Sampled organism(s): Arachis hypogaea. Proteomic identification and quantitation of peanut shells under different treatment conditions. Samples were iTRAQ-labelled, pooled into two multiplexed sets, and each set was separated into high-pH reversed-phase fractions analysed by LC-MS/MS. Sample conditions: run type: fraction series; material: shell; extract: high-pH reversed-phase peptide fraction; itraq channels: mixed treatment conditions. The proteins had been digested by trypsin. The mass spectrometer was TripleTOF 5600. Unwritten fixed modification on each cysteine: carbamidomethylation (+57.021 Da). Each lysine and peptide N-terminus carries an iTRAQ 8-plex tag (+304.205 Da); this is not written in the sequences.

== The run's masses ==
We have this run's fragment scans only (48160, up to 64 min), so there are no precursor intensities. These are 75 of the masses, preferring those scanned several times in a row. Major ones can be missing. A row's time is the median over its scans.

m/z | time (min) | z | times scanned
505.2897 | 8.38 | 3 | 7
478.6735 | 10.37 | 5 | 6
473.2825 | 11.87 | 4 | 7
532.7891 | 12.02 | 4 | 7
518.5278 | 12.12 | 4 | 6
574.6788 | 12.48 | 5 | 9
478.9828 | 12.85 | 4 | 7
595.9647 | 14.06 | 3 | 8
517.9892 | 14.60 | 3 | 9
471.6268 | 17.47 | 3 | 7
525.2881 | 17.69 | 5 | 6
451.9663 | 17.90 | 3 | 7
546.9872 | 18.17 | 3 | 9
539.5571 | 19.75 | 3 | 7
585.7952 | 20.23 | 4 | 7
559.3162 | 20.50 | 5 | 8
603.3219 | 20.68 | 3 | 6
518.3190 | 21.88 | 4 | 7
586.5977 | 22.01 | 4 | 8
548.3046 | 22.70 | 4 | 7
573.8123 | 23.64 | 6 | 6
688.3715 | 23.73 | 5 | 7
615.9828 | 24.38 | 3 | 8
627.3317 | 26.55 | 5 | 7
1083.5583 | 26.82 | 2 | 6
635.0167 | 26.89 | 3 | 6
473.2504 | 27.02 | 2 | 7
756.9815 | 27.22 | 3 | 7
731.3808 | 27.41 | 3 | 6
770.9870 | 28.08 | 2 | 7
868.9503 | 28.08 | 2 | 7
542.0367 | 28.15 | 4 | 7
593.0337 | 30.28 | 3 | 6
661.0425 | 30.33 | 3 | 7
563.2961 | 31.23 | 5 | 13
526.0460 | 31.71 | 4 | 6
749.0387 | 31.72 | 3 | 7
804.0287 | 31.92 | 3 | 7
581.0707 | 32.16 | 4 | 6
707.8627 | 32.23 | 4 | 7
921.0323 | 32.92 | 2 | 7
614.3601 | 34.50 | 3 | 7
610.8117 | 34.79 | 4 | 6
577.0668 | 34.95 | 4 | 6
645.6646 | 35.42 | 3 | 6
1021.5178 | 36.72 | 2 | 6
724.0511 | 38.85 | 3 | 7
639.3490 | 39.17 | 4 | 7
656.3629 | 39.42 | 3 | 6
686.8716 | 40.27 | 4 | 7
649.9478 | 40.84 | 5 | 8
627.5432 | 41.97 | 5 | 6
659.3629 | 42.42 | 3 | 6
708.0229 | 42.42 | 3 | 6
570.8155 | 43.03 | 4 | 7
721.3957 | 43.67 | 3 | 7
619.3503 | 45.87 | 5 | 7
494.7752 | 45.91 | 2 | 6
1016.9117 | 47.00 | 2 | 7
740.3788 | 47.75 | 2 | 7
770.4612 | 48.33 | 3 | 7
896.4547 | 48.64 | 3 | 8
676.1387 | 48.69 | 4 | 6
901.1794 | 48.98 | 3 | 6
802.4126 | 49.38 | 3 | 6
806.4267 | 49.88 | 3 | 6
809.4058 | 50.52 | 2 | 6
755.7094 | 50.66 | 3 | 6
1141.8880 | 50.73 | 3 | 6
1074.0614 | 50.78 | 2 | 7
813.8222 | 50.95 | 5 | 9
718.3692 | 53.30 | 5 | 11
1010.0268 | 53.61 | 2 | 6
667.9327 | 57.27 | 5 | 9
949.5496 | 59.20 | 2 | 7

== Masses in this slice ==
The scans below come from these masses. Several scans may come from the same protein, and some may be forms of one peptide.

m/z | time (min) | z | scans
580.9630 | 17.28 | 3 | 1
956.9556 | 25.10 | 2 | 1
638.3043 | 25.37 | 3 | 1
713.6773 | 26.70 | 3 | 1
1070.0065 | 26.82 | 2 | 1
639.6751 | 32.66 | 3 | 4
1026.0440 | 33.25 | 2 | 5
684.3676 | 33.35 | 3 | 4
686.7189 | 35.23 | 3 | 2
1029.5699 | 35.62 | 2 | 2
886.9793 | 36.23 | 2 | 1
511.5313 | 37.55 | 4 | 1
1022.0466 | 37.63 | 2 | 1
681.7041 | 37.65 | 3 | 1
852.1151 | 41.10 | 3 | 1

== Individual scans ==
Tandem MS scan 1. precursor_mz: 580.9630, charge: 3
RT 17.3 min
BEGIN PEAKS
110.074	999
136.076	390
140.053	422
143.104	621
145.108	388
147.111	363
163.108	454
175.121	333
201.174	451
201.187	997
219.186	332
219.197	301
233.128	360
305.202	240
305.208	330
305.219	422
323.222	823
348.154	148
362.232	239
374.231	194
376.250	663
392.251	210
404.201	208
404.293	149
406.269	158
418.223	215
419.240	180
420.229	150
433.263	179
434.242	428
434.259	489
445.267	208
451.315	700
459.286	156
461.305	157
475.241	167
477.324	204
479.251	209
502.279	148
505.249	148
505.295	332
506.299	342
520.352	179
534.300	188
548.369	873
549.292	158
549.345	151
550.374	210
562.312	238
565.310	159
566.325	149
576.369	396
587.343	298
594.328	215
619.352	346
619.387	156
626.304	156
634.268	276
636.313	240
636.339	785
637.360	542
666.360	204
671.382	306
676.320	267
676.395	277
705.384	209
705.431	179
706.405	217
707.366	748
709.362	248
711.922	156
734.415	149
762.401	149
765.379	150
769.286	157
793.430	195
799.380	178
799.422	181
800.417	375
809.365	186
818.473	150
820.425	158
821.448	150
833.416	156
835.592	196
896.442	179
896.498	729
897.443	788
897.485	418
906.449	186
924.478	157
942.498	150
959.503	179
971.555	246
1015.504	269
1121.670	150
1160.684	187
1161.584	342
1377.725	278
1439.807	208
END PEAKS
Fragment ions: 175.121 y1 | 799.422 y6 | 434.259 b1 | 505.295 b2 | 636.339 b3 | 707.366 b4 | 626.304 b8^2+ | 1015.504 y8-18 | 406.269 a1 | 110.074 Imm-H | 136.076 Imm-Y | 506.299 b2 M+1
Ranked matches:
- EAMAHPYFSQVR isolated at M+1 (tentative)
Protein: Casein kinase II subunit alpha (Ahy_A01g003465, A0A445ETE7), if the peptide is right

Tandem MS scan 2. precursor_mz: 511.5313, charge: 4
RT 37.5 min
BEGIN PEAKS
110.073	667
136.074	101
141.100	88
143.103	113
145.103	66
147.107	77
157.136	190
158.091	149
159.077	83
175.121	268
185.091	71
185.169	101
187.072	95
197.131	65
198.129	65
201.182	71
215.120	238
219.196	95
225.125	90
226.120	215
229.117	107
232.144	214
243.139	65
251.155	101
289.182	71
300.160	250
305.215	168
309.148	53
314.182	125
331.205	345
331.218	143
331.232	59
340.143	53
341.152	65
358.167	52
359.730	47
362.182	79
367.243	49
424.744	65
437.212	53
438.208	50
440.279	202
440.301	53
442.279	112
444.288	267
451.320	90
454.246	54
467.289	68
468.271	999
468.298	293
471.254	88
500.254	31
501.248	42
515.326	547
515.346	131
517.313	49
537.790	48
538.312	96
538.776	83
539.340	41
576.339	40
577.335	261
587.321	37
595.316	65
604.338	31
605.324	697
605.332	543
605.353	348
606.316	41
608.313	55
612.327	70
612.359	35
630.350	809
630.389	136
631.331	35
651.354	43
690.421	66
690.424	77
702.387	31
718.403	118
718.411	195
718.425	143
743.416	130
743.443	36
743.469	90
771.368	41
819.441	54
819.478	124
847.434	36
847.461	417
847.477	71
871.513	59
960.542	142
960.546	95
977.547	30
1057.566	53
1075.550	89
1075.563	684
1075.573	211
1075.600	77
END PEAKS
Fragment ions: 175.121 y1 | 232.144 y2 | 331.205 y3 | 444.288 y4 | 515.326 y5 | 630.350 y6 | 743.443 y7 | 871.513 y8 | 468.271 b1 | 605.332 b2 | 718.425 b3 | 847.461 b4 | 960.546 b5 | 1075.573 b6 | 158.091 y1-17 | 314.182 y3-17 | 587.321 b2-18 | 1057.566 b6-18 | 440.279 a1 | 577.335 a2 | 690.424 a3 | 159.077 DA-28 internal | 187.072 DA internal | 226.120 PQ internal | 229.117 LD internal | 110.073 Imm-H | 136.074 Imm-Y | 305.215 intact tag
Ranked matches:
- YHLELDPQLDALVGR (confident)
Protein: Casein kinase II subunit alpha (Ahy_A01g003465, A0A445ETE7)

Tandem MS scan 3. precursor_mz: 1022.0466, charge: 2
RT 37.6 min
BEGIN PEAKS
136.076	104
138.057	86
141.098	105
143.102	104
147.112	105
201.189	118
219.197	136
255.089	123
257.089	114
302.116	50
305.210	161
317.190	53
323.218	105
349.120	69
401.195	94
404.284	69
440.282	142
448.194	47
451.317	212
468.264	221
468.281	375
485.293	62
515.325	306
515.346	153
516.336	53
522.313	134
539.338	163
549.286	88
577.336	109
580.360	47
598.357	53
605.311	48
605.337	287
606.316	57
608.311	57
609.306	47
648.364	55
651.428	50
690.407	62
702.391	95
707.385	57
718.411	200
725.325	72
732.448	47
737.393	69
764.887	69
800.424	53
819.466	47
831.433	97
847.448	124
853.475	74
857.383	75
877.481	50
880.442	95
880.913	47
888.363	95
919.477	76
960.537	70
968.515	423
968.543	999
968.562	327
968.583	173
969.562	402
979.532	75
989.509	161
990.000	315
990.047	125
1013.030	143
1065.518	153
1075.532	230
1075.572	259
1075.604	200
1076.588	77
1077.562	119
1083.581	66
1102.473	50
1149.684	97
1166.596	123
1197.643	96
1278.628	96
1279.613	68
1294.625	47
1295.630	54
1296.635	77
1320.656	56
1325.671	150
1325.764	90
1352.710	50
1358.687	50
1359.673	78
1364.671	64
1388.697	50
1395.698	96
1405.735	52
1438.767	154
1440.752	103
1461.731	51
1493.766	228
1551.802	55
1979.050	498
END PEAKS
Same neutral mass as scan 2, in a different charge state and at about the same time. Recurring here: that scan's b1, b2, b3, b4, b5, b6 and y5.
Fragment ions: 515.325 y5 | 968.543 y9 | 1083.581 y10 | 1325.671 y12 | 1438.767 y13 | 468.281 b1 | 605.337 b2 | 718.411 b3 | 847.448 b4 | 960.537 b5 | 1075.572 b6 | 707.385 b9^2+ | 764.887 b10^2+ | 800.424 b11^2+ | 853.475 y8-18 | 440.282 a1 | 577.336 a2 | 690.407 a3 | 1013.030 p-18^2+ | 136.076 Imm-Y | 305.210 intact tag
Ranked matches:
- YHLELDPQLDALVGR (confident)
Protein: Casein kinase II subunit alpha (Ahy_A01g003465, A0A445ETE7)

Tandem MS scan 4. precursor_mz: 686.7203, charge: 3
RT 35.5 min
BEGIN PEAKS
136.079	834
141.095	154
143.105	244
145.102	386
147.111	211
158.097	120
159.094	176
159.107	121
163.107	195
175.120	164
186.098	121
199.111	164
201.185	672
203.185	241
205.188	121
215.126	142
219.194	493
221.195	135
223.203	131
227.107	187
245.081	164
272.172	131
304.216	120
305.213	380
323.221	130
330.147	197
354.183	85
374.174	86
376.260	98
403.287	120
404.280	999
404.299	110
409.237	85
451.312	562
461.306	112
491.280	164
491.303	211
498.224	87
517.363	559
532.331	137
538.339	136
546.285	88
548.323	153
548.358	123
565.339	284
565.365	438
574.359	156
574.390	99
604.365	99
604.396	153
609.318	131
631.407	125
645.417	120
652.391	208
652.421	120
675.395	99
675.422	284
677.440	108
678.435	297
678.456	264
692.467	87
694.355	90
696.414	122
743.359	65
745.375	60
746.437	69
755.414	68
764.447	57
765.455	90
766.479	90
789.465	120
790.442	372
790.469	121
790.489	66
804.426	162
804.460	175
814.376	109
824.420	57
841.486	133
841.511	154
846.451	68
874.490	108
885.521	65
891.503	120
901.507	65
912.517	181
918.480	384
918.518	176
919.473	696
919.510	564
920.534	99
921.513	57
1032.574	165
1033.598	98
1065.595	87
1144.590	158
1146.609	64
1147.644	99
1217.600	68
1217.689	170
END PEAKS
Fragment ions: 451.312 y1 | 565.365 y2 | 678.435 y3 | 841.511 y4 | 404.280 b1 | 517.363 b2 | 574.390 b3 | 675.422 b4 | 790.469 b5 | 919.510 b6 | 1032.574 b7 | 1146.609 b8 | 1217.689 b9 | 901.507 b6-18 | 891.503 a6 | 136.079 Imm-Y | 305.213 intact tag
Ranked matches:
- VLGTDELNAYLNK (confident)
Protein: Casein kinase II subunit alpha (Ahy_A01g003465, A0A445ETE7)

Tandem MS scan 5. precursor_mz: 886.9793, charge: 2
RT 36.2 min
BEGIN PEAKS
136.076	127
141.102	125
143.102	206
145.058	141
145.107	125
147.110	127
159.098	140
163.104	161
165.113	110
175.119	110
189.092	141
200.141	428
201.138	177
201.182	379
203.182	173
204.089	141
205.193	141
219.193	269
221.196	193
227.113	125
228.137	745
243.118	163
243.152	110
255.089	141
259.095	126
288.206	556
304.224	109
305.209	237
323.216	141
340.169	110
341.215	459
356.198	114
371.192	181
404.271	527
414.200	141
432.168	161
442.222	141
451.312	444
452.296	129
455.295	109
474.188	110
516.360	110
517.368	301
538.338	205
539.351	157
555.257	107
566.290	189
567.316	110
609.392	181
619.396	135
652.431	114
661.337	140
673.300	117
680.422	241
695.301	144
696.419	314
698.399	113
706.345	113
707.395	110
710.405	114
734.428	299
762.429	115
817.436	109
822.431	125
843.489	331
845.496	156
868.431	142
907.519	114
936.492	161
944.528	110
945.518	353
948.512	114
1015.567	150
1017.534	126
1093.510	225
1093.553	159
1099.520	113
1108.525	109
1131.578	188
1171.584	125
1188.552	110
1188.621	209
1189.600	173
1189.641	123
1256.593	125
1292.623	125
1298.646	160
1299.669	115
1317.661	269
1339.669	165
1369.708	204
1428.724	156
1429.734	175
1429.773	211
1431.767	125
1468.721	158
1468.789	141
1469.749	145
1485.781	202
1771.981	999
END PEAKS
Fragment ions: 175.119 y1 | 288.206 y2 | 566.290 y4 | 1093.553 y9 | 1256.593 y10 | 1369.708 y11 | 517.368 b2 | 680.422 b3 | 1485.781 b10 | 652.431 a3 | 136.076 Imm-Y
Ranked matches:
- VLYPTLTDYDIR (fairly confident)
Protein: Casein kinase II subunit alpha (Ahy_A01g003465, A0A445ETE7)

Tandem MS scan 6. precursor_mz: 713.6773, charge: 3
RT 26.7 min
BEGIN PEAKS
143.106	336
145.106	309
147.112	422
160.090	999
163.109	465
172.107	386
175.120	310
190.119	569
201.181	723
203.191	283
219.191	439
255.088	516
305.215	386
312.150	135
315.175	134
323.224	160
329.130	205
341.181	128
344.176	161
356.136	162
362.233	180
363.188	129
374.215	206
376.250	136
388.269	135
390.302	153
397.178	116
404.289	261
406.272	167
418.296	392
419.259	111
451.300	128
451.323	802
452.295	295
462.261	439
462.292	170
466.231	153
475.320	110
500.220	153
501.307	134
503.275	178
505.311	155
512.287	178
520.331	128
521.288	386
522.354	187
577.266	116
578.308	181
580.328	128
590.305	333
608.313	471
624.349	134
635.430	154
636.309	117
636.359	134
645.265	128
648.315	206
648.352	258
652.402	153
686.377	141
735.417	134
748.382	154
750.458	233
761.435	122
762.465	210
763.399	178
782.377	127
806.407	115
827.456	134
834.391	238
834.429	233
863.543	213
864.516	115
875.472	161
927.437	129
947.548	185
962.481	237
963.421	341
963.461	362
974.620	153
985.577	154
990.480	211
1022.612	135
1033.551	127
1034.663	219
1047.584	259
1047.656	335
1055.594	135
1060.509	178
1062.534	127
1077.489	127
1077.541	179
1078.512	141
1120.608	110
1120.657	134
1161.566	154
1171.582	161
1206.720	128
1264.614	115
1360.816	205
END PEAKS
Fragment ions: 175.120 y1 | 462.261 y4 | 875.472 y8 | 990.480 y9 | 521.288 b2 | 608.313 b3 | 834.429 b5 | 963.461 b6 | 1062.534 b7 | 1060.509 y10-17 | 503.275 b2-18 | 590.305 b3-18 | 580.328 a3 | 305.215 intact tag
Ranked matches:
- SESPEEVSDNLADSLSR (confident)
Protein: Uncharacterized protein (Ahy_A01g001768, A0A445EPD7)

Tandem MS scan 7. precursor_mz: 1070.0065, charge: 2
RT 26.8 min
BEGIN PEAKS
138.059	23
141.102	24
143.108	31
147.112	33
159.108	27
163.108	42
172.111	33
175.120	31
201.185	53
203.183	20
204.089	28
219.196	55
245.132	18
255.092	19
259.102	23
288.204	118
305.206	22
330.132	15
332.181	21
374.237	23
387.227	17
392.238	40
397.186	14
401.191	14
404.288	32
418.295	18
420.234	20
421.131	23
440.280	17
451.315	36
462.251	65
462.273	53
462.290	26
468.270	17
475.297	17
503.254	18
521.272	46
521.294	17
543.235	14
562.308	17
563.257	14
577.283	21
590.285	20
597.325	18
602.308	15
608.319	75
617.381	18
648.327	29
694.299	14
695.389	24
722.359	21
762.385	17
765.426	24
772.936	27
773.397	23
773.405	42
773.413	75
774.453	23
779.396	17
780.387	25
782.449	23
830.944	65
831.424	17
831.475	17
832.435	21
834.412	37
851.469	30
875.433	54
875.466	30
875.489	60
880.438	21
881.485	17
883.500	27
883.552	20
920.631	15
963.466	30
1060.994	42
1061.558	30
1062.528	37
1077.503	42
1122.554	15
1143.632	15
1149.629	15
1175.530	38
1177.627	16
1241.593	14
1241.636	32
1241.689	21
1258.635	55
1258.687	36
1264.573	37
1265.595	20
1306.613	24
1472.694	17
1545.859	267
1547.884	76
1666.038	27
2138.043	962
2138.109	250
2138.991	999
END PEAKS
Same neutral mass as scan 6, in a different charge state and at about the same time. Recurring here: that scan's b2, b3, b5, b6, b7, y1, y4 and y8.
Fragment ions: 175.120 y1 | 462.273 y4 | 577.283 y5 | 648.327 y6 | 875.466 y8 | 1077.503 y10 | 392.238 b1 | 521.294 b2 | 608.319 b3 | 834.412 b5 | 963.466 b6 | 1062.528 b7 | 1264.573 b9
Ranked matches:
- SESPEEVSDNLADSLSR (fairly confident)
Protein: Uncharacterized protein (Ahy_A01g001768, A0A445EPD7)

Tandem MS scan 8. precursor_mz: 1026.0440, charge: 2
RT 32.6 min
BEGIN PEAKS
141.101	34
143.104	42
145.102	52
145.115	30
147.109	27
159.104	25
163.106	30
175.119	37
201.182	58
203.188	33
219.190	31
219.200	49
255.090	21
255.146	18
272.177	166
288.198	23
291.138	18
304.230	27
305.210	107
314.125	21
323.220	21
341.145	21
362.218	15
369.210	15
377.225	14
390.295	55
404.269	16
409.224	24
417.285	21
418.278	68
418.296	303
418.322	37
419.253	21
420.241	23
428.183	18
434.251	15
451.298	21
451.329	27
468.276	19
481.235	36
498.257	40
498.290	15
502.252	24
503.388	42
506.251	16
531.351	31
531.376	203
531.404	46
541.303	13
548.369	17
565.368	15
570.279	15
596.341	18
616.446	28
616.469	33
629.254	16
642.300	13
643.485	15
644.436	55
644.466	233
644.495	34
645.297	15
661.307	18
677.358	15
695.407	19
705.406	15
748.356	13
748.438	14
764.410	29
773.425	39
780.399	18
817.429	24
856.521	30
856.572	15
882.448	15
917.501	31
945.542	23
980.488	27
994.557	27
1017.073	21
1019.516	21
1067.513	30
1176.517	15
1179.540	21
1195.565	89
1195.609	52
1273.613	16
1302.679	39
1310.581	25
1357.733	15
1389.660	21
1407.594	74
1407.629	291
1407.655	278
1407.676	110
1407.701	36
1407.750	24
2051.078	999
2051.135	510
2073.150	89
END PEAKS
Fragment ions: 175.119 y1 | 498.257 y4 | 817.429 y7 | 980.488 y8 | 1067.513 y9 | 1195.565 y10 | 1310.581 y11 | 1407.655 y12 | 418.296 b1 | 531.376 b2 | 644.466 b3 | 255.146 y2-17 | 481.235 y4-17 | 1389.660 y12-18 | 390.295 a1 | 503.388 a2 | 616.469 a3 | 1017.073 p-18^2+ | 341.145 PDQ internal | 305.210 intact tag
Ranked matches:
- ILLPDQSYGVYPEPR (confident)
Protein: NADH:flavin oxidoreductase/NADH oxidase N-terminal domain-containing protein (Ahy_Scaffold9g108598, A0A444WMX5)

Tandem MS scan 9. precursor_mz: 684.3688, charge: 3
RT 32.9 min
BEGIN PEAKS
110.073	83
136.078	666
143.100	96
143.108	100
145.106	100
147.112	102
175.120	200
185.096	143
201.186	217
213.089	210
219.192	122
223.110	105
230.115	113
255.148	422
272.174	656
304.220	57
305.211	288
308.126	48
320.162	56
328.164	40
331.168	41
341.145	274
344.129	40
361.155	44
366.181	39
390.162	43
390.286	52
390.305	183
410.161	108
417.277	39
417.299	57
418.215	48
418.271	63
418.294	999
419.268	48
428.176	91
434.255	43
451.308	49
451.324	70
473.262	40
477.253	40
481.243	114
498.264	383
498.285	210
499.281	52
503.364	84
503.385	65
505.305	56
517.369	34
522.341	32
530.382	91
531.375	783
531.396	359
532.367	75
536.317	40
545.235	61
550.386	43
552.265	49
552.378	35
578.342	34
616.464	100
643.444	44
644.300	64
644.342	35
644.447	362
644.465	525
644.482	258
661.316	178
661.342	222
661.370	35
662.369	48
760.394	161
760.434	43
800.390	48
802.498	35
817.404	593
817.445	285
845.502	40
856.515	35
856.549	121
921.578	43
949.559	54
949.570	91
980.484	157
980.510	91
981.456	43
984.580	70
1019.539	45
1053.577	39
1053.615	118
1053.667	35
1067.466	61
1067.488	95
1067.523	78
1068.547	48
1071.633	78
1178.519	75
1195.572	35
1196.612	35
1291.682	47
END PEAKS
The same neutral mass as scan 8, in a different charge state and at about the same time. The peaks in common include scan 8's b1, b2, b3, y1, y4, y8, y9 and y10.
Fragment ions: 175.120 y1 | 272.174 y2 | 498.264 y4 | 661.342 y5 | 331.168 y5^2+ | 760.394 y6 | 817.404 y7 | 980.484 y8 | 1067.523 y9 | 1195.572 y10 | 418.294 b1 | 531.375 b2 | 644.465 b3 | 856.549 b5 | 1071.633 b7 | 255.148 y2-17 | 481.243 y4-17 | 644.300 y5-17 | 800.390 y7-17 | 1053.615 b7-18 | 390.305 a1 | 503.385 a2 | 616.464 a3 | 213.089 PD internal | 308.126 SYG internal | 320.162 YGV internal | 341.145 PDQ internal | 428.176 PDQS internal | 136.078 Imm-Y | 305.211 intact tag
Ranked matches:
- ILLPDQSYGVYPEPR (confident)
Protein: NADH:flavin oxidoreductase/NADH oxidase N-terminal domain-containing protein (Ahy_Scaffold9g108598, A0A444WMX5)

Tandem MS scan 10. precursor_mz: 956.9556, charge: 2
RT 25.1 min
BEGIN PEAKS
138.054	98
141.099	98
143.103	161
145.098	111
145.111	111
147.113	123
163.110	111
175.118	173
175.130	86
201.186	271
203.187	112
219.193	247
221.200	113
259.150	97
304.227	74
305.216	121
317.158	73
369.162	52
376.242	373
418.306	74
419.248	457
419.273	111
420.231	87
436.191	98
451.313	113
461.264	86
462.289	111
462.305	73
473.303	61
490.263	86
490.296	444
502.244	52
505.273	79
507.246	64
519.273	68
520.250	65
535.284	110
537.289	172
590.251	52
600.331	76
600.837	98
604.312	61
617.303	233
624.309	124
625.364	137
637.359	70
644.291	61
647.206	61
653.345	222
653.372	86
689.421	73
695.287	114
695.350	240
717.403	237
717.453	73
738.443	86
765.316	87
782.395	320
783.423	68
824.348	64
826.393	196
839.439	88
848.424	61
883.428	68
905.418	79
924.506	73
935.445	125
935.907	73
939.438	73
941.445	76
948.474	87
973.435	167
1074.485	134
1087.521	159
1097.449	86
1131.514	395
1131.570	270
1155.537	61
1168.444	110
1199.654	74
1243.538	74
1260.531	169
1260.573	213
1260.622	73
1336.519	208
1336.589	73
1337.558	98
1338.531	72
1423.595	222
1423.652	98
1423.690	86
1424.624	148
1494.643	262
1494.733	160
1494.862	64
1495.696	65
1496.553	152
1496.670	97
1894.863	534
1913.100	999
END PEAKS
Fragment ions: 175.118 y1 | 624.309 y6 | 695.350 y7 | 826.393 y8 | 1074.485 y10 | 1131.514 y11 | 1260.573 y12 | 1423.652 y13 | 1494.643 y14 | 419.248 b1 | 490.296 b2 | 653.345 b3 | 782.395 b4 | 1087.521 b7 | 519.273 y5-18 | 520.250 y5-17 | 1243.538 y12-17 | 462.305 a2 | 625.364 a3
Ranked matches:
- NAYEGTFMASGGFTR (confident)
Protein: NADH:flavin oxidoreductase/NADH oxidase N-terminal domain-containing protein (Ahy_Scaffold9g108598, A0A444WMX5)

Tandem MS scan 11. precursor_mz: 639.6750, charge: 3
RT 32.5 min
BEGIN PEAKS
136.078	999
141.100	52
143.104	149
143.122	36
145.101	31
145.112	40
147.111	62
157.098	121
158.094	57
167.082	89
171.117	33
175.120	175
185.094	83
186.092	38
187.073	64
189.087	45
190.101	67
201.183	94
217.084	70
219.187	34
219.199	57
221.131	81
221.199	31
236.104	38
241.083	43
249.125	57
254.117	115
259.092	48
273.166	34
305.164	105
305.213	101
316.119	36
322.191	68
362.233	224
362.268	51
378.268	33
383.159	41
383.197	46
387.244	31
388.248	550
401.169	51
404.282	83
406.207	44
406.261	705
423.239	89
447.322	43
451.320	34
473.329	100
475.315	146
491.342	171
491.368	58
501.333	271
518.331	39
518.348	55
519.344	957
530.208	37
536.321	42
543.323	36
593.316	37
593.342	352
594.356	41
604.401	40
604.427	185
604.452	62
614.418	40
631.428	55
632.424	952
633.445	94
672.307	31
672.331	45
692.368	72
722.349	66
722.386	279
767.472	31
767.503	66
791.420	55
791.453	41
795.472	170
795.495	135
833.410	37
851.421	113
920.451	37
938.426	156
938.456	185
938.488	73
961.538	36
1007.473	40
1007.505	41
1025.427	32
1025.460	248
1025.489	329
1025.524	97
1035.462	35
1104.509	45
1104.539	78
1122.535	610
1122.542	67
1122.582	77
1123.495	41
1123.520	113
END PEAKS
Fragment ions: 451.320 y1 | 795.495 y5 | 362.233 b1 | 791.420 b5 | 938.488 b6 | 1025.524 b7 | 1122.582 b8 | 1007.505 b7-18 | 305.213 intact tag
Ranked matches:
- GNDISFSPSIGSK (leaning)
Protein: Uncharacterized protein (Ahy_A10g047854, A0A445B3M9), if the peptide is right

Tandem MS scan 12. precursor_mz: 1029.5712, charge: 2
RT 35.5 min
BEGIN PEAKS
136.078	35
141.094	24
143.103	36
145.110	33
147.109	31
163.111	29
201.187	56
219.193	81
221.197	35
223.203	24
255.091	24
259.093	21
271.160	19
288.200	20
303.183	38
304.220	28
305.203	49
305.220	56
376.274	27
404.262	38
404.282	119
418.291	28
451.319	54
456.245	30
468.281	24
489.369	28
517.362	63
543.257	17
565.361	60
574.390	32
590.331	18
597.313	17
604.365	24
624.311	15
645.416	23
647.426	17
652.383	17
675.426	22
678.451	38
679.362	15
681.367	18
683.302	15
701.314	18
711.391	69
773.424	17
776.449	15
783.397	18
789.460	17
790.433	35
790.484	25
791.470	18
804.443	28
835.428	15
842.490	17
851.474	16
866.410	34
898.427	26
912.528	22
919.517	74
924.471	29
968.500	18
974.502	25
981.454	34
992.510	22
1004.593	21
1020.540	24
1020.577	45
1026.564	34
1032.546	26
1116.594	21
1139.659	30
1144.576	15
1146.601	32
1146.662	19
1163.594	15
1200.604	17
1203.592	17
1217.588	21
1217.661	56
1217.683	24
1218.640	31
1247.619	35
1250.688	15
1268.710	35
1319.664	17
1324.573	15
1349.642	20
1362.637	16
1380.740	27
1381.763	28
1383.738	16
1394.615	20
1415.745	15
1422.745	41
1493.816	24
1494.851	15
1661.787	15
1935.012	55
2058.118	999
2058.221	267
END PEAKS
Same neutral mass as scan 4, in a different charge state and at about the same time. Recurring here: that scan's b1, b2, b3, b4, b6, y1 and y2.
Fragment ions: 451.319 y1 | 565.361 y2 | 678.451 y3 | 912.528 y5 | 1139.659 y7 | 1268.710 y8 | 1383.738 y9 | 404.282 b1 | 517.362 b2 | 574.390 b3 | 675.426 b4 | 919.517 b6 | 1217.661 b9 | 1380.740 b10 | 1493.816 b11 | 1250.688 y8-18 | 489.369 a2 | 1020.577 p-18^2+ | 136.078 Imm-Y
Ranked matches:
- VLGTDELNAYLNK (confident)
Protein: Casein kinase II subunit alpha (Ahy_A01g003465, A0A445ETE7)

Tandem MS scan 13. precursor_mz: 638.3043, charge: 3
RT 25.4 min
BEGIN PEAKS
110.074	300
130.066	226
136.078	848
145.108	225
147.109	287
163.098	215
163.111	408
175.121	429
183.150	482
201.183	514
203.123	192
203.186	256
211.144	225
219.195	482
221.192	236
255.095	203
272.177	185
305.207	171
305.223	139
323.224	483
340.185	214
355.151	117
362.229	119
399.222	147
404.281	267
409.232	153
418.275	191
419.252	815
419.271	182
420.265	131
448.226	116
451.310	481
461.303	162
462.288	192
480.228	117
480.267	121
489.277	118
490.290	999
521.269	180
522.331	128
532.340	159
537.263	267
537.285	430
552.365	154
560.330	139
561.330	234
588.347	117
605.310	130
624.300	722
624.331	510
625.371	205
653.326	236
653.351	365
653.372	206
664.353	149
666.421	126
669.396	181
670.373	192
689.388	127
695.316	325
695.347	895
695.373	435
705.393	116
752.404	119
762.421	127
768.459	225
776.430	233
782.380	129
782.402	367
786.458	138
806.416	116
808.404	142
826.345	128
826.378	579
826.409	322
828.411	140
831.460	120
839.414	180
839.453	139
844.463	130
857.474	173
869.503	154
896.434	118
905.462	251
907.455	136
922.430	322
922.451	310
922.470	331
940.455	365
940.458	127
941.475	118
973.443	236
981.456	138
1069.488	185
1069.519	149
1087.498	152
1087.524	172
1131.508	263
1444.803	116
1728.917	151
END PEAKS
The same neutral mass as scan 10, at another charge and at about the same time. Recurring here: scan 10's b3, b4, b7, y1, y6, y7, y8 and y11.
Fragment ions: 175.121 y1 | 537.285 y5 | 624.300 y6 | 695.347 y7 | 826.378 y8 | 973.443 y9 | 1131.508 y11 | 419.252 b1 | 490.290 b2 | 653.351 b3 | 782.402 b4 | 839.414 b5 | 940.458 b6 | 1087.524 b7 | 922.451 b6-18 | 1069.519 b7-18 | 462.288 a2 | 625.371 a3 | 136.078 Imm-Y
Ranked matches:
- NAYEGTFMASGGFTR (confident)
Protein: NADH:flavin oxidoreductase/NADH oxidase N-terminal domain-containing protein (Ahy_Scaffold9g108598, A0A444WMX5)

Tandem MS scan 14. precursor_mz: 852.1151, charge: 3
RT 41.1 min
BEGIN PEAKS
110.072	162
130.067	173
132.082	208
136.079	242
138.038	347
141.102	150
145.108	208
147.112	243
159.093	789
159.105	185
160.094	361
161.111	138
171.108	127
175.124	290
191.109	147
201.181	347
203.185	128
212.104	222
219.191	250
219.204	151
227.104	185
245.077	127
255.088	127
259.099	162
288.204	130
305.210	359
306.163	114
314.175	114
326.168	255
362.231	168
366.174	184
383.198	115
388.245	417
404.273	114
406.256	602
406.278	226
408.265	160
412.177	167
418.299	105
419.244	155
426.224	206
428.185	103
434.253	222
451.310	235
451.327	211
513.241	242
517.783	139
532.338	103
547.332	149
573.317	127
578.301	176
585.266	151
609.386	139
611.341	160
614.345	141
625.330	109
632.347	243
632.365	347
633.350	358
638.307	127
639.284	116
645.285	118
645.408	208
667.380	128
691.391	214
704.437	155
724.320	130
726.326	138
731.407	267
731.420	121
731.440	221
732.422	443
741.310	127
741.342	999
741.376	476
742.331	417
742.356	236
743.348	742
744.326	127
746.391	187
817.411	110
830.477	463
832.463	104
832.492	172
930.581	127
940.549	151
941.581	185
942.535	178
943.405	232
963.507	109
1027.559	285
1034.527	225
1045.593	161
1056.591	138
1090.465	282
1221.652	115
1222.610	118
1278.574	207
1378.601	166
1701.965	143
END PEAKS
Fragment ions: 746.391 y7 | 817.411 y8 | 1027.559 y10 | 1221.652 y12 | 611.341 y12^2+ | 573.317 b2 | 963.507 b5 | 1034.527 b6 | 517.783 b6^2+ | 408.265 a1 | 110.072 Imm-H | 136.079 Imm-Y | 159.093 Imm-W
Ranked matches:
- MHLYNAWLPPPLAAQTAAER (fairly confident)
Protein: Proteasome activator subunit 4 (Ahy_B01g051969, A0A445AN86)

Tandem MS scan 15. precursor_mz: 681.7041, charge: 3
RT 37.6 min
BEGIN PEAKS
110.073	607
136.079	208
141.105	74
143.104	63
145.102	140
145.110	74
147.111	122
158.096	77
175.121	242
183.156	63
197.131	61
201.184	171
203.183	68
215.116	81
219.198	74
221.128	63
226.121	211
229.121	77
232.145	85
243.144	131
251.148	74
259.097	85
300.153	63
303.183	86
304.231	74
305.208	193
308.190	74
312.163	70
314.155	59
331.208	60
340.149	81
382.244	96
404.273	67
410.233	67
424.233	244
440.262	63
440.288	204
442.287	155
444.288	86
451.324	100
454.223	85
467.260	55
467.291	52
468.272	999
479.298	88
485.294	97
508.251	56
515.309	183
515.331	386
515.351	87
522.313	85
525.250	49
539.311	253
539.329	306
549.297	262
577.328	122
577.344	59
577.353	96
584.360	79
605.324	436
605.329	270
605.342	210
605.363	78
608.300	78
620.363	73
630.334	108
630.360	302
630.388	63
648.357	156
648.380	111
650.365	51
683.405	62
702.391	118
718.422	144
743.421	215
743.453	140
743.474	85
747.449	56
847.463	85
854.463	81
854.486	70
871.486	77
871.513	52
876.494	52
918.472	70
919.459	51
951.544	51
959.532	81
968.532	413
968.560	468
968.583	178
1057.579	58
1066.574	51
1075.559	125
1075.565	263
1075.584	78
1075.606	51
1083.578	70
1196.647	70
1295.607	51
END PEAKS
Same neutral mass as scan 2, in a different charge state and at about the same time. Recurring here: scan 2's b6, y1, y3, y4, y5, y6, y7 and y8.
Fragment ions: 175.121 y1 | 331.208 y3 | 444.288 y4 | 515.331 y5 | 630.360 y6 | 743.453 y7 | 871.513 y8 | 968.560 y9 | 1083.578 y10 | 1196.647 y11 | 468.272 b1 | 605.329 b2 | 718.422 b3 | 847.463 b4 | 424.233 b4^2+ | 1075.565 b6 | 215.116 y2-17 | 854.463 y8-17 | 951.544 y9-17 | 1066.574 y10-17 | 1057.579 b6-18 | 440.288 a1 | 577.344 a2 | 300.153 LDA internal | 110.073 Imm-H | 136.079 Imm-Y
Ranked matches:
- YHLELDPQLDALVGR (confident)
Protein: Casein kinase II subunit alpha (Ahy_A01g003465, A0A445ETE7)

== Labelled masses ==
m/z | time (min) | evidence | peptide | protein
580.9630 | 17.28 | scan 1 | EAMAHPYFSQVR isolated at M+1 (only a guess) | Casein kinase II subunit alpha (A0A445ETE7), if the peptide is right
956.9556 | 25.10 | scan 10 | NAYEGTFMASGGFTR | NADH:flavin oxidoreductase/NADH oxidase N-terminal domain-containing protein (A0A444WMX5)
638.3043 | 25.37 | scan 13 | NAYEGTFMASGGFTR | NADH:flavin oxidoreductase/NADH oxidase N-terminal domain-containing protein (A0A444WMX5)
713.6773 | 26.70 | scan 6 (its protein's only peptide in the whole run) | SESPEEVSDNLADSLSR | Uncharacterized protein (A0A445EPD7) (rests on one peptide)
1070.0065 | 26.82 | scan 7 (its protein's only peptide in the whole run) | SESPEEVSDNLADSLSR | Uncharacterized protein (A0A445EPD7) (rests on one peptide)
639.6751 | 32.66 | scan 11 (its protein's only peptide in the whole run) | GNDISFSPSIGSK (uncertain) | Uncharacterized protein (A0A445B3M9), if the peptide is right (rests on one peptide)
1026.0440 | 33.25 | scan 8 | ILLPDQSYGVYPEPR | NADH:flavin oxidoreductase/NADH oxidase N-terminal domain-containing protein (A0A444WMX5)
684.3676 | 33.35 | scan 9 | ILLPDQSYGVYPEPR | NADH:flavin oxidoreductase/NADH oxidase N-terminal domain-containing protein (A0A444WMX5)
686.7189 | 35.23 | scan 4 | VLGTDELNAYLNK | Casein kinase II subunit alpha (A0A445ETE7)
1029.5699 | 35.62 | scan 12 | VLGTDELNAYLNK | Casein kinase II subunit alpha (A0A445ETE7)
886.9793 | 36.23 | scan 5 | VLYPTLTDYDIR | Casein kinase II subunit alpha (A0A445ETE7)
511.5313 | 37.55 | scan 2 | YHLELDPQLDALVGR | Casein kinase II subunit alpha (A0A445ETE7)
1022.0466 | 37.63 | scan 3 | YHLELDPQLDALVGR | Casein kinase II subunit alpha (A0A445ETE7)
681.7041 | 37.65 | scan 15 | YHLELDPQLDALVGR | Casein kinase II subunit alpha (A0A445ETE7)
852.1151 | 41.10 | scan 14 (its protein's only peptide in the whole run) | MHLYNAWLPPPLAAQTAAER | Proteasome activator subunit 4 (A0A445AN86) (rests on one peptide)

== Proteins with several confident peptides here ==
- Scans 2, 3, 4, 5, 12 and 15: 3 peptides of Casein kinase II subunit alpha (Ahy_A01g003465, A0A445ETE7). These scans cover residues 198-209 and 345-372 of its 435 residues. Scan 1 may belong here too.
- Scans 8, 9, 10 and 13: 2 peptides of NADH:flavin oxidoreductase/NADH oxidase N-terminal domain-containing protein (Ahy_Scaffold9g108598, A0A444WMX5). These scans cover residues 184-198 and 355-369 of its 439 residues.